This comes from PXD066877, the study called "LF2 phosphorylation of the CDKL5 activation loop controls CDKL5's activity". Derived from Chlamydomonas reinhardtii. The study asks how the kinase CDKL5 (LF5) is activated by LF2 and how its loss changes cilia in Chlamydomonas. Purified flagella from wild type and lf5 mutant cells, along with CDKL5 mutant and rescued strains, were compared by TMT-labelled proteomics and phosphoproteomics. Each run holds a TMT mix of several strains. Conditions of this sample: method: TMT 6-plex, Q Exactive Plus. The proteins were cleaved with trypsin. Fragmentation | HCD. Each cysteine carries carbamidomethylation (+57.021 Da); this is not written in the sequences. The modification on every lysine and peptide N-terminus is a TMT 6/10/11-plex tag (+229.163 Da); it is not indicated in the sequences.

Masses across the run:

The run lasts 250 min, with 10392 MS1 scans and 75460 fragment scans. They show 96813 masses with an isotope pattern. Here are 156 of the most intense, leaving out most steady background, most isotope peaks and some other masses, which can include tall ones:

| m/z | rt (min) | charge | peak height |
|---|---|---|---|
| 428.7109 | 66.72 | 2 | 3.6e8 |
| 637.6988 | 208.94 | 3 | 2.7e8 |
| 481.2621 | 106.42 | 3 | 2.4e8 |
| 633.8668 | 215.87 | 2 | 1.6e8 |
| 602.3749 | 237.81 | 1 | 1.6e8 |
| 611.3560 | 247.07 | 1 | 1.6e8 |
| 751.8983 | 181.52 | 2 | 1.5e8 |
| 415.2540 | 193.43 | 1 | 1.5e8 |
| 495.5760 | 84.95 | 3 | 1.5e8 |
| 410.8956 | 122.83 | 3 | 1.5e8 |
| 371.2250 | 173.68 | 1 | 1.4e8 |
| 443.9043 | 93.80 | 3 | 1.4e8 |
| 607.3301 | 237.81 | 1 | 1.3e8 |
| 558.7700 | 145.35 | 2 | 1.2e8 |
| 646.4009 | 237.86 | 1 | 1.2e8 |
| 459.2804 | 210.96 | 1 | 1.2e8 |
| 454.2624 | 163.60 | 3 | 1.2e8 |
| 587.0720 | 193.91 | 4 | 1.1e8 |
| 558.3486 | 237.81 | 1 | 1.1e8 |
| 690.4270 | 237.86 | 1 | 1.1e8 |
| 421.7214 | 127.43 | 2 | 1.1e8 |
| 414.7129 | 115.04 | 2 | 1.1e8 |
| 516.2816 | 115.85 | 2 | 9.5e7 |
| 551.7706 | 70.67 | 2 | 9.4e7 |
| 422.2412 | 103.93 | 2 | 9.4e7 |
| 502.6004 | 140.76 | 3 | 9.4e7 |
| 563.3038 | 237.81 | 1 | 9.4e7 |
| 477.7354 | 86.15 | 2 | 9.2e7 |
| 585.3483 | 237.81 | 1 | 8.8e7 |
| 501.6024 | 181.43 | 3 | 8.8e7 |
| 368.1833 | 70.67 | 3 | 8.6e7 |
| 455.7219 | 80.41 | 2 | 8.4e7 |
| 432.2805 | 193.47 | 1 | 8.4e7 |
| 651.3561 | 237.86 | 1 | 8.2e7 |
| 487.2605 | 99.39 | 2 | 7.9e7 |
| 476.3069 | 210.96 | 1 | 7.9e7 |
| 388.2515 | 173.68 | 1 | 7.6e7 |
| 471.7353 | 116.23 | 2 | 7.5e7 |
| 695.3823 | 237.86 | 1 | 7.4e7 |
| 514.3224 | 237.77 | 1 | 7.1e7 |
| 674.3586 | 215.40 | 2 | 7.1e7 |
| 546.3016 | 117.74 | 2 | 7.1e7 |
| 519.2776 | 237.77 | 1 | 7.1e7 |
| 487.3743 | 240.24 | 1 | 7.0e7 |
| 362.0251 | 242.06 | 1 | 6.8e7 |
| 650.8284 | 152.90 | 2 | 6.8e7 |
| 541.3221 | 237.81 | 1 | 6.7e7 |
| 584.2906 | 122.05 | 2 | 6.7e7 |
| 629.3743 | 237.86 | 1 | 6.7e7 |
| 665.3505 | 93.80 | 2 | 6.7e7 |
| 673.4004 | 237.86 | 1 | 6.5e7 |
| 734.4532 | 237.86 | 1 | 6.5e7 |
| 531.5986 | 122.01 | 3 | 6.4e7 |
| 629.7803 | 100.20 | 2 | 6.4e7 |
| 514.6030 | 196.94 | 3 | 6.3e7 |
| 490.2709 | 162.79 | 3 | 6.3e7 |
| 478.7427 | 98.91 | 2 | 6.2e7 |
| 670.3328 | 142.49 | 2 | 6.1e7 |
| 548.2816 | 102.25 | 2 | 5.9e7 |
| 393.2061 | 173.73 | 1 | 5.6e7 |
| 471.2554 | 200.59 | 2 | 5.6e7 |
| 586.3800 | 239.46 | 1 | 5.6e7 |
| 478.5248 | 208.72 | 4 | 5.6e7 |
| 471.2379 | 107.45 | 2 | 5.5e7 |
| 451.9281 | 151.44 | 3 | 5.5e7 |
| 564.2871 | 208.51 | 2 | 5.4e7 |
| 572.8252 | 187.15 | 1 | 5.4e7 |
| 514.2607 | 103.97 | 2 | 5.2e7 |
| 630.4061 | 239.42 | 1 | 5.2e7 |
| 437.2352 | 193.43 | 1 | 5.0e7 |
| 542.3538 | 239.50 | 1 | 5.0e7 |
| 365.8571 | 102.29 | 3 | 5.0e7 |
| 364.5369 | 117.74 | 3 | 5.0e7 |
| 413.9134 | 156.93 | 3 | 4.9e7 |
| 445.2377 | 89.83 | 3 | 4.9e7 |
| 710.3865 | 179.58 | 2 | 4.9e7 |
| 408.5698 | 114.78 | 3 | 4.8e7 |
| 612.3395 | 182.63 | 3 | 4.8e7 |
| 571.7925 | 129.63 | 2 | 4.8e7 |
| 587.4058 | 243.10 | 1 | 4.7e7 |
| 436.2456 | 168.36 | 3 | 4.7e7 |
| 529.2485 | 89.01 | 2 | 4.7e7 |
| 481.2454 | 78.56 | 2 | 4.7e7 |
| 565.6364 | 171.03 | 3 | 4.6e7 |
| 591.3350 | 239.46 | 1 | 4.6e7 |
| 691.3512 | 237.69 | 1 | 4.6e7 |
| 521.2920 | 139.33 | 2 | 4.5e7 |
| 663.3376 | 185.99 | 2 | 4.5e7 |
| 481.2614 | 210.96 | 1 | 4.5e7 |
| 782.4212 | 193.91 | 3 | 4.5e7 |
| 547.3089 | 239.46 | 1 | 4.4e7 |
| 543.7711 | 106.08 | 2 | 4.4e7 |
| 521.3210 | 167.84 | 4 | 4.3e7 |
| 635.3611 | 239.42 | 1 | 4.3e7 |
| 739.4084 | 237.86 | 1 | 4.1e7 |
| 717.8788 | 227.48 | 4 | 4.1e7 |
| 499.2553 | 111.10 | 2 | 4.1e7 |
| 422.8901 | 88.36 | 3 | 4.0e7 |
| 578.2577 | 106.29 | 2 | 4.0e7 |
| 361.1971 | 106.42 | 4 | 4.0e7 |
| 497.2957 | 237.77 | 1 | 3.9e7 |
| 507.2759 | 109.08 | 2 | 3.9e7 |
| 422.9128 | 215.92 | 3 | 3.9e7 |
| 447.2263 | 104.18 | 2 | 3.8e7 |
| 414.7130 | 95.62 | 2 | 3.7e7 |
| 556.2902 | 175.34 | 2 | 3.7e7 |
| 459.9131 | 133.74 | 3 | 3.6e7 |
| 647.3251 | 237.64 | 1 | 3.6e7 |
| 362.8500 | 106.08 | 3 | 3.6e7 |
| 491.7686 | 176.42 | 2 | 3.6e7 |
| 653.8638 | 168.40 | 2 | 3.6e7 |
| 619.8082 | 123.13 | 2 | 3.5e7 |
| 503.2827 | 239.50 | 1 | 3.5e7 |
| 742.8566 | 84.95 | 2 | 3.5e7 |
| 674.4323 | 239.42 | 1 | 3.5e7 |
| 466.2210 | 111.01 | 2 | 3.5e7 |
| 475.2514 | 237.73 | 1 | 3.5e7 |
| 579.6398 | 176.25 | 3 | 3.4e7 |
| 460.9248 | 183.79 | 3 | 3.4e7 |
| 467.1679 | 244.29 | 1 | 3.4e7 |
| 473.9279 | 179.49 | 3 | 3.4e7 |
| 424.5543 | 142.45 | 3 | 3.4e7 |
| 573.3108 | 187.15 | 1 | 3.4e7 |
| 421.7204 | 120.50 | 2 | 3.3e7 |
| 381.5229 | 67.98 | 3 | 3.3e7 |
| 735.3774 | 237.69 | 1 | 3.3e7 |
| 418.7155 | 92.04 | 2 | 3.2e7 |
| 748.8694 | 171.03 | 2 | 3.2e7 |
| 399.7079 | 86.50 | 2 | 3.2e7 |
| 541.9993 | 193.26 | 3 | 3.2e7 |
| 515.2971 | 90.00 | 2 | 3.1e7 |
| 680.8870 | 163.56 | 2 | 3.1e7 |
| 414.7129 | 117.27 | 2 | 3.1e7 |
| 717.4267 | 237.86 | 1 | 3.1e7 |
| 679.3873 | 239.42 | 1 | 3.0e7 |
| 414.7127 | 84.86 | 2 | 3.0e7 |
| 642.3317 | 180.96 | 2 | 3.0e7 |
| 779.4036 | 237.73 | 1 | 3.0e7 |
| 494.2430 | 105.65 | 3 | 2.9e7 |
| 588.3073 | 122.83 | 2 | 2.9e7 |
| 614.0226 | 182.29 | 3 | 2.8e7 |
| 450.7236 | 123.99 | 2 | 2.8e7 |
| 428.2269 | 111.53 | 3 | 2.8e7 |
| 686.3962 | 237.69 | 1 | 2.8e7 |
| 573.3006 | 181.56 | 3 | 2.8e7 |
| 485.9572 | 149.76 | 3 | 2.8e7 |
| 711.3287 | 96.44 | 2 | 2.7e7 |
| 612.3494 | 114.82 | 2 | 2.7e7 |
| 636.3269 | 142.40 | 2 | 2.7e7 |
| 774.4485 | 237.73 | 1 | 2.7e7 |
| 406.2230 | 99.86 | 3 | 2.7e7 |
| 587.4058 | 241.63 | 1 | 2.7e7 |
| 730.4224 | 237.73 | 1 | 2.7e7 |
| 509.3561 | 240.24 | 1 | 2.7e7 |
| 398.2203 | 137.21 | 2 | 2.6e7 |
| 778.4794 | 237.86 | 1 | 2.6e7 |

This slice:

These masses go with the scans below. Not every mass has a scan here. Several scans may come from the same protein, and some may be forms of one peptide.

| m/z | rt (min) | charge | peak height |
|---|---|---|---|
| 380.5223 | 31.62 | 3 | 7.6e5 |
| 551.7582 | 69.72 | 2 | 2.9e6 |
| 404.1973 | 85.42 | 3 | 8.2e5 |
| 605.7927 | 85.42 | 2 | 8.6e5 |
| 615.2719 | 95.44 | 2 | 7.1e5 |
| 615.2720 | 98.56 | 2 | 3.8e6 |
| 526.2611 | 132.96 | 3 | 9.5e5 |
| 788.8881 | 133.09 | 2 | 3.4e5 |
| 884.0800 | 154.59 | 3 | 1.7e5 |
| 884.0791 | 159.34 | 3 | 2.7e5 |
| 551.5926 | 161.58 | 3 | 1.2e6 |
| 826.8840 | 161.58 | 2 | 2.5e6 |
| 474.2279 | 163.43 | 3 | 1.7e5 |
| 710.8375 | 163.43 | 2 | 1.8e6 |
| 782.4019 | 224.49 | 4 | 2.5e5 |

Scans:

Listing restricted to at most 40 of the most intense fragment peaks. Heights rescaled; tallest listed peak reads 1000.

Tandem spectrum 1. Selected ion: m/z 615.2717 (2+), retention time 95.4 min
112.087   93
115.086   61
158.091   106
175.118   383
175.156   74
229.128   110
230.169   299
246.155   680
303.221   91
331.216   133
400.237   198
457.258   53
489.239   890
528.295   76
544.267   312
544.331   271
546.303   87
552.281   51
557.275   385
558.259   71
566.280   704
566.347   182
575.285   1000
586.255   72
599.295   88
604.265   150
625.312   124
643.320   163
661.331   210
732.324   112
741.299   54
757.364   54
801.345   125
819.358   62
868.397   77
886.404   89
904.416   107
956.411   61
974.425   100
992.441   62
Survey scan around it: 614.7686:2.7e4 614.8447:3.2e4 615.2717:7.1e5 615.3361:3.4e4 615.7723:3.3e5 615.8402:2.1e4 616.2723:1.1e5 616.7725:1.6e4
Peptide candidates:
- TS[+79.9663]GADGGEAR [near certain, 98%]
Peak identities:
112.087   93 (imm. R-17)
115.086   61 (unknown)
158.091   106 (y1-17)
175.118   383 (y1)
175.156   74 (unknown)
229.128   110 (y2-17)
230.169   299 (intact tag)
246.155   680 (y2)
303.221   91 (a1)
331.216   133 (b1)
400.237   198 (b2-98)
457.258   53 (b3-98)
489.239   890 (y5)
528.295   76 (b4-98)
544.267   312 (unknown)
544.331   271 (unknown)
546.303   87 (unknown)
552.281   51 (unknown)
557.275   385 (unknown)
558.259   71 (unknown)
566.280   704 (precursor-98^2)
566.347   182 (unknown)
575.285   1000 (unknown)
586.255   72 (y6-18)
599.295   88 (unknown)
604.265   150 (y6)
625.312   124 (unknown)
643.320   163 (b5-98)
661.331   210 (unknown)
732.324   112 (y8)
741.299   54 (b5)
757.364   54 (b7-98)
801.345   125 (y9-98)
819.358   62 (unknown)
868.397   77 (unknown)
886.404   89 (b8-98)
904.416   107 (unknown)
956.411   61 (unknown)
974.425   100 (unknown)
992.441   62 (unknown)

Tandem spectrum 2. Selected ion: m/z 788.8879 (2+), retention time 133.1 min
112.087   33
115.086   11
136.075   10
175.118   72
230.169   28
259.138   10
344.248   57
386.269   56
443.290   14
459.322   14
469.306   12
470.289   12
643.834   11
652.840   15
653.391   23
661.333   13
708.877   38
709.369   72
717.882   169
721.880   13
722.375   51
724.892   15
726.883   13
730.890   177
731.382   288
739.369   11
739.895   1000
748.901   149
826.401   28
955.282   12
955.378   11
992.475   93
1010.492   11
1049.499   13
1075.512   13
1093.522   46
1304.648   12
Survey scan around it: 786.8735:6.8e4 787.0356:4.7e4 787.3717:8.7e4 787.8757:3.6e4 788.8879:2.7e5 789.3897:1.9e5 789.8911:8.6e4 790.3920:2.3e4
Peptide candidates:
- RT[+79.9663]PSSAAYGTTR [toss-up, 60%]
- RTPS[+79.9663]SAAYGTTR [long shot, 30%]
Peak identities, taking the likeliest candidate:
112.087   33 (imm. R-17)
115.086   11 (unknown)
136.075   10 (imm. Y)
175.118   72 (y1)
230.169   28 (intact tag)
259.138   10 (y2-17)
344.248   57 (unknown)
386.269   56 (b1)
443.290   14 (unknown)
459.322   14 (unknown)
469.306   12 (b2-98)
470.289   12 (unknown)
643.834   11 (unknown)
652.840   15 (b11-98^2)
653.391   23 (b4-98)
661.333   13 (unknown)
708.877   38 (unknown)
709.369   72 (unknown)
717.882   169 (unknown)
721.880   13 (unknown)
722.375   51 (unknown)
724.892   15 (unknown)
726.883   13 (unknown)
730.890   177 (unknown)
731.382   288 (unknown)
739.369   11 (y7)
739.895   1000 (precursor-98^2)
748.901   149 (unknown)
826.401   28 (y8)
955.282   12 (unknown)
955.378   11 (unknown)
992.475   93 (y10-18)
1010.492   11 (y10)
1049.499   13 (unknown)
1075.512   13 (unknown)
1093.522   46 (y11-98)
1304.648   12 (unknown)

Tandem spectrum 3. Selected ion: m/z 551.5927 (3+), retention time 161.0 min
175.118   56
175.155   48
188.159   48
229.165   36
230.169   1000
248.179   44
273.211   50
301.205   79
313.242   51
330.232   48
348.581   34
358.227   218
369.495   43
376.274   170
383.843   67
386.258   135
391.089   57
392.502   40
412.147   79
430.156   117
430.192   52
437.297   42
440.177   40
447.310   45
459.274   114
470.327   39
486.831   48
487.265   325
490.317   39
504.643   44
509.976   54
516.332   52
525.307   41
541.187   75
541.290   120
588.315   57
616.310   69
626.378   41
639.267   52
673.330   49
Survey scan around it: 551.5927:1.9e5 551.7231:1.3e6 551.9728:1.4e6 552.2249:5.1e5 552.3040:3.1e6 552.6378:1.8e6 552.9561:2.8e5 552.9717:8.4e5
Peptide candidates:
- GAS[+79.9663]GGLGGGGGEPGSAR [very likely, 90%]
Peak identities:
175.118   56 (y1)
175.155   48 (unknown)
188.159   48 (unknown)
229.165   36 (unknown)
230.169   1000 (intact tag)
248.179   44 (unknown)
273.211   50 (unknown)
301.205   79 (unknown)
313.242   51 (unknown)
330.232   48 (a2)
348.581   34 (unknown)
358.227   218 (b2)
369.495   43 (unknown)
376.274   170 (unknown)
383.843   67 (unknown)
386.258   135 (unknown)
391.089   57 (unknown)
392.502   40 (unknown)
412.147   79 (unknown)
430.156   117 (unknown)
430.192   52 (unknown)
437.297   42 (unknown)
440.177   40 (unknown)
447.310   45 (unknown)
459.274   114 (unknown)
470.327   39 (unknown)
486.831   48 (unknown)
487.265   325 (y5)
490.317   39 (unknown)
504.643   44 (unknown)
509.976   54 (unknown)
516.332   52 (unknown)
525.307   41 (unknown)
541.187   75 (unknown)
541.290   120 (b5-98)
588.315   57 (unknown)
616.310   69 (y6)
626.378   41 (unknown)
639.267   52 (b5)
673.330   49 (y7)

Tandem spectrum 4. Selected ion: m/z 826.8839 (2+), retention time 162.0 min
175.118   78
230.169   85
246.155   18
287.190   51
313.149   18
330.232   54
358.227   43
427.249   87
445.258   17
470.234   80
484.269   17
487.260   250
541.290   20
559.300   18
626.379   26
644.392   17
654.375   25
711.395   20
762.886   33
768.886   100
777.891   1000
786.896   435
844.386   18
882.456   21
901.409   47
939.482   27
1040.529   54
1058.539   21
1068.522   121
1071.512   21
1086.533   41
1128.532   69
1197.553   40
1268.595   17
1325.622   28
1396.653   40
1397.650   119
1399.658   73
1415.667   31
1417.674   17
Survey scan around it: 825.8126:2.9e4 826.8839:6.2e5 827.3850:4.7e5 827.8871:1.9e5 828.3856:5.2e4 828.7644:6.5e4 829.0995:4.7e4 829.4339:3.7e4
Same neutral mass as scan 3, at another charge. Shared peaks include scan 3's b2, y1 and y5.
Peptide candidates:
- GAS[+79.9663]GGLGGGGGEPGSAR [near certain, 99%]
Peak identities:
175.118   78 (y1)
230.169   85 (intact tag)
246.155   18 (y2)
287.190   51 (b1)
313.149   18 (internal PGSA)
330.232   54 (a2)
358.227   43 (b2)
427.249   87 (b3-98)
445.258   17 (unknown)
470.234   80 (y5-17)
484.269   17 (b4-98)
487.260   250 (y5)
541.290   20 (b5-98)
559.300   18 (unknown)
626.379   26 (unknown)
644.392   17 (unknown)
654.375   25 (b6-98)
711.395   20 (b7-98)
762.886   33 (unknown)
768.886   100 (unknown)
777.891   1000 (precursor-98^2)
786.896   435 (unknown)
844.386   18 (y10)
882.456   21 (b10-98)
901.409   47 (y11)
939.482   27 (b11-98)
1040.529   54 (unknown)
1058.539   21 (unknown)
1068.522   121 (b12-98)
1071.512   21 (y13)
1086.533   41 (unknown)
1128.532   69 (y14)
1197.553   40 (y15-98)
1268.595   17 (y16-98)
1325.622   28 (unknown)
1396.653   40 (unknown)
1397.650   119 (unknown)
1399.658   73 (unknown)
1415.667   31 (unknown)
1417.674   17 (unknown)

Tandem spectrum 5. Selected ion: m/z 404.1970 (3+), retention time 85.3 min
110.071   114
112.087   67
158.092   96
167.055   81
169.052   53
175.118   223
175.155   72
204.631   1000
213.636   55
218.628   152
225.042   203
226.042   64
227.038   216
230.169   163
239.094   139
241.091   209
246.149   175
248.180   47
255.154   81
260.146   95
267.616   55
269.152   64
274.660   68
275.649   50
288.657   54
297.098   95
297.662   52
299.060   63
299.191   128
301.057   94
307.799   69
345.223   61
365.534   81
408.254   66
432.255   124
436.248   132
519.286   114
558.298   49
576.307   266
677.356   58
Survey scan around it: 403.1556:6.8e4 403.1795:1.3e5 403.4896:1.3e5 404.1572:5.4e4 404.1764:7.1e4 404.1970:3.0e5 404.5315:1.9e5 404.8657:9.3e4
Peptide candidates:
- S[+79.9663]HTGSSGLR [near certain, 99%]
Peak identities:
110.071   114 (imm. H)
112.087   67 (imm. R-17)
158.092   96 (y1-17)
167.055   81 (unknown)
169.052   53 (unknown)
175.118   223 (y1)
175.155   72 (unknown)
204.631   1000 (unknown)
213.636   55 (unknown)
218.628   152 (b2-98^2)
225.042   203 (unknown)
226.042   64 (unknown)
227.038   216 (unknown)
230.169   163 (intact tag)
239.094   139 (unknown)
241.091   209 (unknown)
246.149   175 (unknown)
248.180   47 (unknown)
255.154   81 (unknown)
260.146   95 (y5^2)
267.616   55 (b2^2)
269.152   64 (b3-98^2)
274.660   68 (unknown)
275.649   50 (unknown)
288.657   54 (y6^2)
297.098   95 (unknown)
297.662   52 (b4-98^2)
299.060   63 (unknown)
299.191   128 (unknown)
301.057   94 (unknown)
307.799   69 (unknown)
345.223   61 (y3)
365.534   81 (unknown)
408.254   66 (unknown)
432.255   124 (y4)
436.248   132 (b2-98)
519.286   114 (y5)
558.298   49 (y6-18)
576.307   266 (y6)
677.356   58 (y7)

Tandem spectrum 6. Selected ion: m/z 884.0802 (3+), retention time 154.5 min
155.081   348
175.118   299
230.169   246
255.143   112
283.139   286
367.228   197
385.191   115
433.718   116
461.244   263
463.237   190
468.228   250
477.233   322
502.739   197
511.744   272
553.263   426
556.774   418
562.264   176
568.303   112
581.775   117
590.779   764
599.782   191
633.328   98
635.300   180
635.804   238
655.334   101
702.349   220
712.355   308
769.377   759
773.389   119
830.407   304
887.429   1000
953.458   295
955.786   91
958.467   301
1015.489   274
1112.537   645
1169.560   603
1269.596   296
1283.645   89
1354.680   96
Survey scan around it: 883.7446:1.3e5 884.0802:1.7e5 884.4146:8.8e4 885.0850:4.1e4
Peptide candidates:
- HSNSGGPSSTGALGPGAGGAS[+79.9663]ATSAQR via the M+1 peak [very likely, 90%]
- HSNSGGPSSTGALGPGAGGASAT[+79.9663]SAQR via the M+1 peak [long shot, 5%]
Peak identities, taking the likeliest candidate:
155.081   348 (internal GP)
175.118   299 (y1)
230.169   246 (intact tag)
255.143   112 (unknown)
283.139   286 (internal GPGA)
367.228   197 (b1)
385.191   115 (b6^2)
433.718   116 (b7^2)
461.244   263 (y4)
463.237   190 (unknown)
468.228   250 (b8-18^2)
477.233   322 (b8^2)
502.739   197 (unknown)
511.744   272 (b9-18^2)
553.263   426 (unknown)
556.774   418 (y13-98^2)
562.264   176 (b10-18^2)
568.303   112 (b3)
581.775   117 (unknown)
590.779   764 (b11-18^2)
599.782   191 (b11^2)
633.328   98 (y6)
635.300   180 (b12^2)
635.804   238 (b12^2 isotope)
655.334   101 (b4)
702.349   220 (y7-98)
712.355   308 (b5)
769.377   759 (b6)
773.389   119 (y8-98)
830.407   304 (y9-98)
887.429   1000 (y10-98)
953.458   295 (b8)
955.786   91 (unknown)
958.467   301 (y11-98)
1015.489   274 (y12-98)
1112.537   645 (y13-98)
1169.560   603 (y14-98)
1269.596   296 (b12)
1283.645   89 (unknown)
1354.680   96 (unknown)

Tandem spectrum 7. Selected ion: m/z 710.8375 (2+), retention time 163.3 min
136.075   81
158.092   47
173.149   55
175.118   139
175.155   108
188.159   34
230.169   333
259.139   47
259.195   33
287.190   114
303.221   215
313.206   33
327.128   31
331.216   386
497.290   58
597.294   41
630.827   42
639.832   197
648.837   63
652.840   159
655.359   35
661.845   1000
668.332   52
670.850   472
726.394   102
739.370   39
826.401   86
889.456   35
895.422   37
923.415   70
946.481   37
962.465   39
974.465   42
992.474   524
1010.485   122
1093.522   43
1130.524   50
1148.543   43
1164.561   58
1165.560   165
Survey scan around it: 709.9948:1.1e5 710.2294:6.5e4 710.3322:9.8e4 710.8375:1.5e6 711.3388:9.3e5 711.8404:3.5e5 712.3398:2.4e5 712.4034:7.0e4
Peptide candidates:
- TPS[+79.9663]SAAYGTTR [very likely, 95%]
Peak identities:
136.075   81 (imm. Y)
158.092   47 (y1-17)
173.149   55 (unknown)
175.118   139 (y1)
175.155   108 (unknown)
188.159   34 (unknown)
230.169   333 (intact tag)
259.139   47 (y2-17)
259.195   33 (unknown)
287.190   114 (unknown)
303.221   215 (a1)
313.206   33 (unknown)
327.128   31 (unknown)
331.216   386 (b1)
497.290   58 (b3-98)
597.294   41 (y5)
630.827   42 (unknown)
639.832   197 (unknown)
648.837   63 (unknown)
652.840   159 (unknown)
655.359   35 (b5-98)
661.845   1000 (precursor-98^2)
668.332   52 (y6)
670.850   472 (unknown)
726.394   102 (b6-98)
739.370   39 (y7)
826.401   86 (y8)
889.456   35 (b7-98)
895.422   37 (y9-98)
923.415   70 (unknown)
946.481   37 (b8-98)
962.465   39 (unknown)
974.465   42 (unknown)
992.474   524 (y10-98)
1010.485   122 (unknown)
1093.522   43 (unknown)
1130.524   50 (unknown)
1148.543   43 (unknown)
1164.561   58 (unknown)
1165.560   165 (unknown)

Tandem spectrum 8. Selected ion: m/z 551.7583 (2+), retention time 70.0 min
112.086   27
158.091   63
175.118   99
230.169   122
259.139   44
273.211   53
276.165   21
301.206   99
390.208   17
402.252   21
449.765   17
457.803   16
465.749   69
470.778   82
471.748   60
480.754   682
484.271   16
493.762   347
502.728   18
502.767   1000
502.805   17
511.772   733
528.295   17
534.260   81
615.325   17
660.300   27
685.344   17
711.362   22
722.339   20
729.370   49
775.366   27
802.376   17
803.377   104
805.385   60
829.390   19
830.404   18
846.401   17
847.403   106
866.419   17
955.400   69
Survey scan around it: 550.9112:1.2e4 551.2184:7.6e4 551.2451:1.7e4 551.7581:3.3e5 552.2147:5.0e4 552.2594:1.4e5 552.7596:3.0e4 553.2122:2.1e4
Peptide candidates:
- ATS[+79.9663]GSNTR [very likely, 95%]
Peak identities:
112.086   27 (imm. R-17)
158.091   63 (y1-17)
175.118   99 (y1)
230.169   122 (intact tag)
259.139   44 (y2-17)
273.211   53 (a1)
276.165   21 (y2)
301.206   99 (b1)
390.208   17 (y3)
402.252   21 (b2)
449.765   17 (unknown)
457.803   16 (unknown)
465.749   69 (unknown)
470.778   82 (unknown)
471.748   60 (unknown)
480.754   682 (unknown)
484.271   16 (unknown)
493.762   347 (unknown)
502.728   18 (unknown)
502.767   1000 (precursor-98^2)
502.805   17 (unknown)
511.772   733 (unknown)
528.295   17 (b4-98)
534.260   81 (y5)
615.325   17 (b5-98)
660.300   27 (unknown)
685.344   17 (unknown)
711.362   22 (unknown)
722.339   20 (unknown)
729.370   49 (b6-98)
775.366   27 (unknown)
802.376   17 (unknown)
803.377   104 (unknown)
805.385   60 (unknown)
829.390   19 (unknown)
830.404   18 (unknown)
846.401   17 (unknown)
847.403   106 (unknown)
866.419   17 (unknown)
955.400   69 (unknown)

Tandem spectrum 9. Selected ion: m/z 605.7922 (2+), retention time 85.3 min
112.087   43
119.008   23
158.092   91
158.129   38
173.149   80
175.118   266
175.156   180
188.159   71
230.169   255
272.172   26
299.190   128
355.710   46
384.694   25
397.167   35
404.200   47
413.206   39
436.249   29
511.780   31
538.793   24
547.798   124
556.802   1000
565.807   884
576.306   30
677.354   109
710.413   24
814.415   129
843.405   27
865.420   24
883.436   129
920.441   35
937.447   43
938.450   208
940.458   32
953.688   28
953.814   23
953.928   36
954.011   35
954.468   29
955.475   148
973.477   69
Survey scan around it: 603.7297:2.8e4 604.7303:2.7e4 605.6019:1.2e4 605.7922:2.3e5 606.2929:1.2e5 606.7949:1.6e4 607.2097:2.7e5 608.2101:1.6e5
The same neutral mass as scan 5, at another charge and at about the same time. Shared peaks include scan 5's y1, y6 and y7.
Peptide candidates:
- S[+79.9663]HTGSSGLR [near certain, 99%]
Peak identities:
112.087   43 (imm. R-17)
119.008   23 (unknown)
158.092   91 (y1-17)
158.129   38 (unknown)
173.149   80 (unknown)
175.118   266 (y1)
175.156   180 (unknown)
188.159   71 (unknown)
230.169   255 (intact tag)
272.172   26 (unknown)
299.190   128 (unknown)
355.710   46 (unknown)
384.694   25 (b6-98^2)
397.167   35 (b1)
404.200   47 (unknown)
413.206   39 (b7-98^2)
436.249   29 (b2-98)
511.780   31 (unknown)
538.793   24 (unknown)
547.798   124 (unknown)
556.802   1000 (precursor-98^2)
565.807   884 (unknown)
576.306   30 (y6)
677.354   109 (y7)
710.413   24 (unknown)
814.415   129 (y8)
843.405   27 (unknown)
865.420   24 (unknown)
883.436   129 (unknown)
920.441   35 (unknown)
937.447   43 (unknown)
938.450   208 (unknown)
940.458   32 (unknown)
953.688   28 (unknown)
953.814   23 (unknown)
953.928   36 (unknown)
954.011   35 (unknown)
954.468   29 (unknown)
955.475   148 (unknown)
973.477   69 (unknown)

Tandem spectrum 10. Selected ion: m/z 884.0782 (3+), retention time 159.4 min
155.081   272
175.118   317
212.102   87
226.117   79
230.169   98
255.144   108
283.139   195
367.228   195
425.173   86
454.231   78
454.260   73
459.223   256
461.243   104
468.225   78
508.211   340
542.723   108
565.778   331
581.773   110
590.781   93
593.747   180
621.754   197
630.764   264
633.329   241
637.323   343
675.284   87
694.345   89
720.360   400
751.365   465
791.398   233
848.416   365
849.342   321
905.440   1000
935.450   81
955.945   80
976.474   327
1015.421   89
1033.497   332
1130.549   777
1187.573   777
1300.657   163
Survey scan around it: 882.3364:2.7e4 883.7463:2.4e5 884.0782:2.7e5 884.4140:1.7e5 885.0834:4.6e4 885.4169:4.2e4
Peptide candidates:
- HSNS[+79.9663]GGPSSTGALGPGAGGASATSAQR via the M+1 peak [very likely, 90%]
- HS[+79.9663]NSGGPSSTGALGPGAGGASATSAQR via the M+1 peak [long shot, 10%]
Peak identities, taking the likeliest candidate:
155.081   272 (internal GP)
175.118   317 (y1)
212.102   87 (internal GGP)
226.117   79 (internal PGA)
230.169   98 (intact tag)
255.144   108 (unknown)
283.139   195 (internal GPGA)
367.228   195 (b1)
425.173   86 (b6^2)
454.231   78 (unknown)
454.260   73 (b2)
459.223   256 (unknown)
461.243   104 (y4)
468.225   78 (b8-98^2)
508.211   340 (b8-18^2)
542.723   108 (unknown)
565.778   331 (y13^2)
581.773   110 (unknown)
590.781   93 (b11-98^2)
593.747   180 (unknown)
621.754   197 (unknown)
630.764   264 (b11-18^2)
633.329   241 (y6)
637.323   343 (b4-98)
675.284   87 (b12^2)
694.345   89 (b5-98)
720.360   400 (y7)
751.365   465 (b6-98)
791.398   233 (y8)
848.416   365 (y9)
849.342   321 (b6)
905.440   1000 (y10)
935.450   81 (b8-98)
955.945   80 (unknown)
976.474   327 (y11)
1015.421   89 (b8-18)
1033.497   332 (y12)
1130.549   777 (y13)
1187.573   777 (y14)
1300.657   163 (y15)

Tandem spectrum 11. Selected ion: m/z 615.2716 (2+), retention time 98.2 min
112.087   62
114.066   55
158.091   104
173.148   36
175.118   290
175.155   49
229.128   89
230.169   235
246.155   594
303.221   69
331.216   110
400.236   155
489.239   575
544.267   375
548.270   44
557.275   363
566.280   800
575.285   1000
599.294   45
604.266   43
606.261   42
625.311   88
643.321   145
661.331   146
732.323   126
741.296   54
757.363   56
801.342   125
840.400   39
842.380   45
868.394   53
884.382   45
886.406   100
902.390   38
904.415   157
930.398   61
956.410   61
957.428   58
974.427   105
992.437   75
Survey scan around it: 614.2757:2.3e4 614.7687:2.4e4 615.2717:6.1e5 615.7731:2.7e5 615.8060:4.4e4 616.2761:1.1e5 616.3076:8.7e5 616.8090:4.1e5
Same precursor as scan 1, but 3 min later. Recurring here: that scan's b1, b5, y1, y2, y5, y6 and y8.
Peptide candidates:
- TS[+79.9663]GADGGEAR [near certain, 99%]
Peak identities:
112.087   62 (imm. R-17)
114.066   55 (unknown)
158.091   104 (y1-17)
173.148   36 (unknown)
175.118   290 (y1)
175.155   49 (unknown)
229.128   89 (y2-17)
230.169   235 (intact tag)
246.155   594 (y2)
303.221   69 (a1)
331.216   110 (b1)
400.236   155 (b2-98)
489.239   575 (y5)
544.267   375 (unknown)
548.270   44 (unknown)
557.275   363 (unknown)
566.280   800 (precursor-98^2)
575.285   1000 (unknown)
599.294   45 (unknown)
604.266   43 (y6)
606.261   42 (precursor-18^2)
625.311   88 (unknown)
643.321   145 (b5-98)
661.331   146 (unknown)
732.323   126 (y8)
741.296   54 (b5)
757.363   56 (b7-98)
801.342   125 (y9-98)
840.400   39 (unknown)
842.380   45 (unknown)
868.394   53 (unknown)
884.382   45 (unknown)
886.406   100 (b8-98)
902.390   38 (unknown)
904.415   157 (unknown)
930.398   61 (unknown)
956.410   61 (unknown)
957.428   58 (unknown)
974.427   105 (unknown)
992.437   75 (unknown)

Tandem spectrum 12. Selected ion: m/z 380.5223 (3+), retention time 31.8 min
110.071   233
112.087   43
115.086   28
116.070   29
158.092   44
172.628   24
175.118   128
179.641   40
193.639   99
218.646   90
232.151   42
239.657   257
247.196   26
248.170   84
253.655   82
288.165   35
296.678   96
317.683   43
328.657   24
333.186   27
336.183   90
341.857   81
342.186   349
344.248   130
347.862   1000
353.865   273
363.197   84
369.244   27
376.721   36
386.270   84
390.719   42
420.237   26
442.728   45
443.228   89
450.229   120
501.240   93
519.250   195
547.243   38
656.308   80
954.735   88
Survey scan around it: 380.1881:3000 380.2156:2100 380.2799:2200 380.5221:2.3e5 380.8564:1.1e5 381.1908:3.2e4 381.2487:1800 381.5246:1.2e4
Peptide candidates:
- RHS[+79.9663]STSR [long shot, 35%]
- another sequence or form [likely, 65%]
Peak identities:
110.071   233 (imm. H)
112.087   43 (imm. R-17)
115.086   28 (unknown)
116.070   29 (unknown)
158.092   44 (y1-17)
172.628   24 (unknown)
175.118   128 (y1)
179.641   40 (unknown)
193.639   99 (b1^2)
218.646   90 (unknown)
232.151   42 (unknown)
239.657   257 (unknown)
247.196   26 (unknown)
248.170   84 (unknown)
253.655   82 (b2-17^2)
288.165   35 (unknown)
296.678   96 (b3-98^2)
317.683   43 (unknown)
328.657   24 (y6-98^2)
333.186   27 (unknown)
336.183   90 (unknown)
341.857   81 (unknown)
342.186   349 (unknown)
344.248   130 (unknown)
347.862   1000 (precursor-98^3)
353.865   273 (unknown)
363.197   84 (y3)
369.244   27 (unknown)
376.721   36 (unknown)
386.270   84 (b1)
390.719   42 (b5-98^2)
420.237   26 (unknown)
442.728   45 (unknown)
443.228   89 (unknown)
450.229   120 (y4)
501.240   93 (unknown)
519.250   195 (y5-98)
547.243   38 (unknown)
656.308   80 (y6-98)
954.735   88 (unknown)

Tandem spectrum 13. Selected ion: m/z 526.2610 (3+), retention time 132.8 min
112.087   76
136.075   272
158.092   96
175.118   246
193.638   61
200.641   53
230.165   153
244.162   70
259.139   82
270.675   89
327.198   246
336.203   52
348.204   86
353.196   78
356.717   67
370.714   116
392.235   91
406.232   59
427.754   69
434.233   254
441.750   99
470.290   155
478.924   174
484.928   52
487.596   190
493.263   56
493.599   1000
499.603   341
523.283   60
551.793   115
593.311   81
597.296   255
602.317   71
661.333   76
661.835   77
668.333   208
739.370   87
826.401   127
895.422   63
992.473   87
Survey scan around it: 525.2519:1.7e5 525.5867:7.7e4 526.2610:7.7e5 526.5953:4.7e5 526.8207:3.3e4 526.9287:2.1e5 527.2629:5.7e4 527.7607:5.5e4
Compared with scan 7, this peptide measures about 156.10 Da heavier. Shared peaks include that scan's y1, y5, y6, y7 and y8.
Peptide candidates:
- RTPS[+79.9663]SAAYGTTR [very likely, 95%]
Peak identities:
112.087   76 (imm. R-17)
136.075   272 (imm. Y)
158.092   96 (y1-17)
175.118   246 (y1)
193.638   61 (b1^2)
200.641   53 (unknown)
230.165   153 (unknown)
244.162   70 (b2^2)
259.139   82 (y2-17)
270.675   89 (unknown)
327.198   246 (b4-98^2)
336.203   52 (unknown)
348.204   86 (unknown)
353.196   78 (unknown)
356.717   67 (unknown)
370.714   116 (b5-98^2)
392.235   91 (unknown)
406.232   59 (b6-98^2)
427.754   69 (unknown)
434.233   254 (y4)
441.750   99 (b7-98^2)
470.290   155 (b2-17)
478.924   174 (unknown)
484.928   52 (unknown)
487.596   190 (unknown)
493.263   56 (unknown)
493.599   1000 (precursor-98^3)
499.603   341 (unknown)
523.283   60 (b8-98^2)
551.793   115 (b9-98^2)
593.311   81 (unknown)
597.296   255 (y5)
602.317   71 (b10-98^2)
661.333   76 (unknown)
661.835   77 (unknown)
668.333   208 (y6)
739.370   87 (y7)
826.401   127 (y8)
895.422   63 (y9-98)
992.473   87 (y10-98)

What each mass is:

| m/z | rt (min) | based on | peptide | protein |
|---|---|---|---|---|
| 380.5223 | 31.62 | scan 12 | RHS[+79.9663]STSR (only a guess) | Uncharacterized protein (A0A2K3CZ84), if the peptide is right |
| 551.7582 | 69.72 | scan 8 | ATS[+79.9663]GSNTR | Uncharacterized protein (A0A2K3CZ84) |
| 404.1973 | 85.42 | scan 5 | S[+79.9663]HTGSSGLR | Uncharacterized protein (A0A2K3CZ84) |
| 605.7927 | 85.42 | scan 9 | S[+79.9663]HTGSSGLR | Uncharacterized protein (A0A2K3CZ84) |
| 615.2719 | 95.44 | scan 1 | TS[+79.9663]GADGGEAR | Uncharacterized protein (A0A2K3CZ84) |
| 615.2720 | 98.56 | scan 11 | TS[+79.9663]GADGGEAR | Uncharacterized protein (A0A2K3CZ84) |
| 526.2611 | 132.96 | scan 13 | RTPS[+79.9663]SAAYGTTR | Uncharacterized protein (A0A2K3CZ84) |
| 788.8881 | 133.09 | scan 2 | RT[+79.9663]PSSAAYGTTR (site uncertain) | Uncharacterized protein (A0A2K3CZ84) |
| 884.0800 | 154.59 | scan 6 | HSNSGGPSSTGALGPGAGGAS[+79.9663]ATSAQR via the M+1 peak (site uncertain) | Uncharacterized protein (A0A2K3CZ84) |
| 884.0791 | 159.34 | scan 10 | HSNS[+79.9663]GGPSSTGALGPGAGGASATSAQR via the M+1 peak (site uncertain) | Uncharacterized protein (A0A2K3CZ84) |
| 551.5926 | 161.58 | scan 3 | GAS[+79.9663]GGLGGGGGEPGSAR | Uncharacterized protein (A0A2K3CZ84) |
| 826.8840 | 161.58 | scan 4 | GAS[+79.9663]GGLGGGGGEPGSAR | Uncharacterized protein (A0A2K3CZ84) |
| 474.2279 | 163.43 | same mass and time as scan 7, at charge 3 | TPS[+79.9663]SAAYGTTR | Uncharacterized protein (A0A2K3CZ84) |
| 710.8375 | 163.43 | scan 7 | TPS[+79.9663]SAAYGTTR | Uncharacterized protein (A0A2K3CZ84) |
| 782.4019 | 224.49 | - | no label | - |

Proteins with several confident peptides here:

- Scans 1, 2, 3, 4, 5, 6, 7, 8, 9, 10, 11 and 13: 7 peptides of Uncharacterized protein (CHLRE_13g564500v5, A0A2K3CZ84). These scans cover residues 502-511, 594-601, 610-636, 676-684 and 754-782 of its 1042 residues. Scan 12 may belong here too.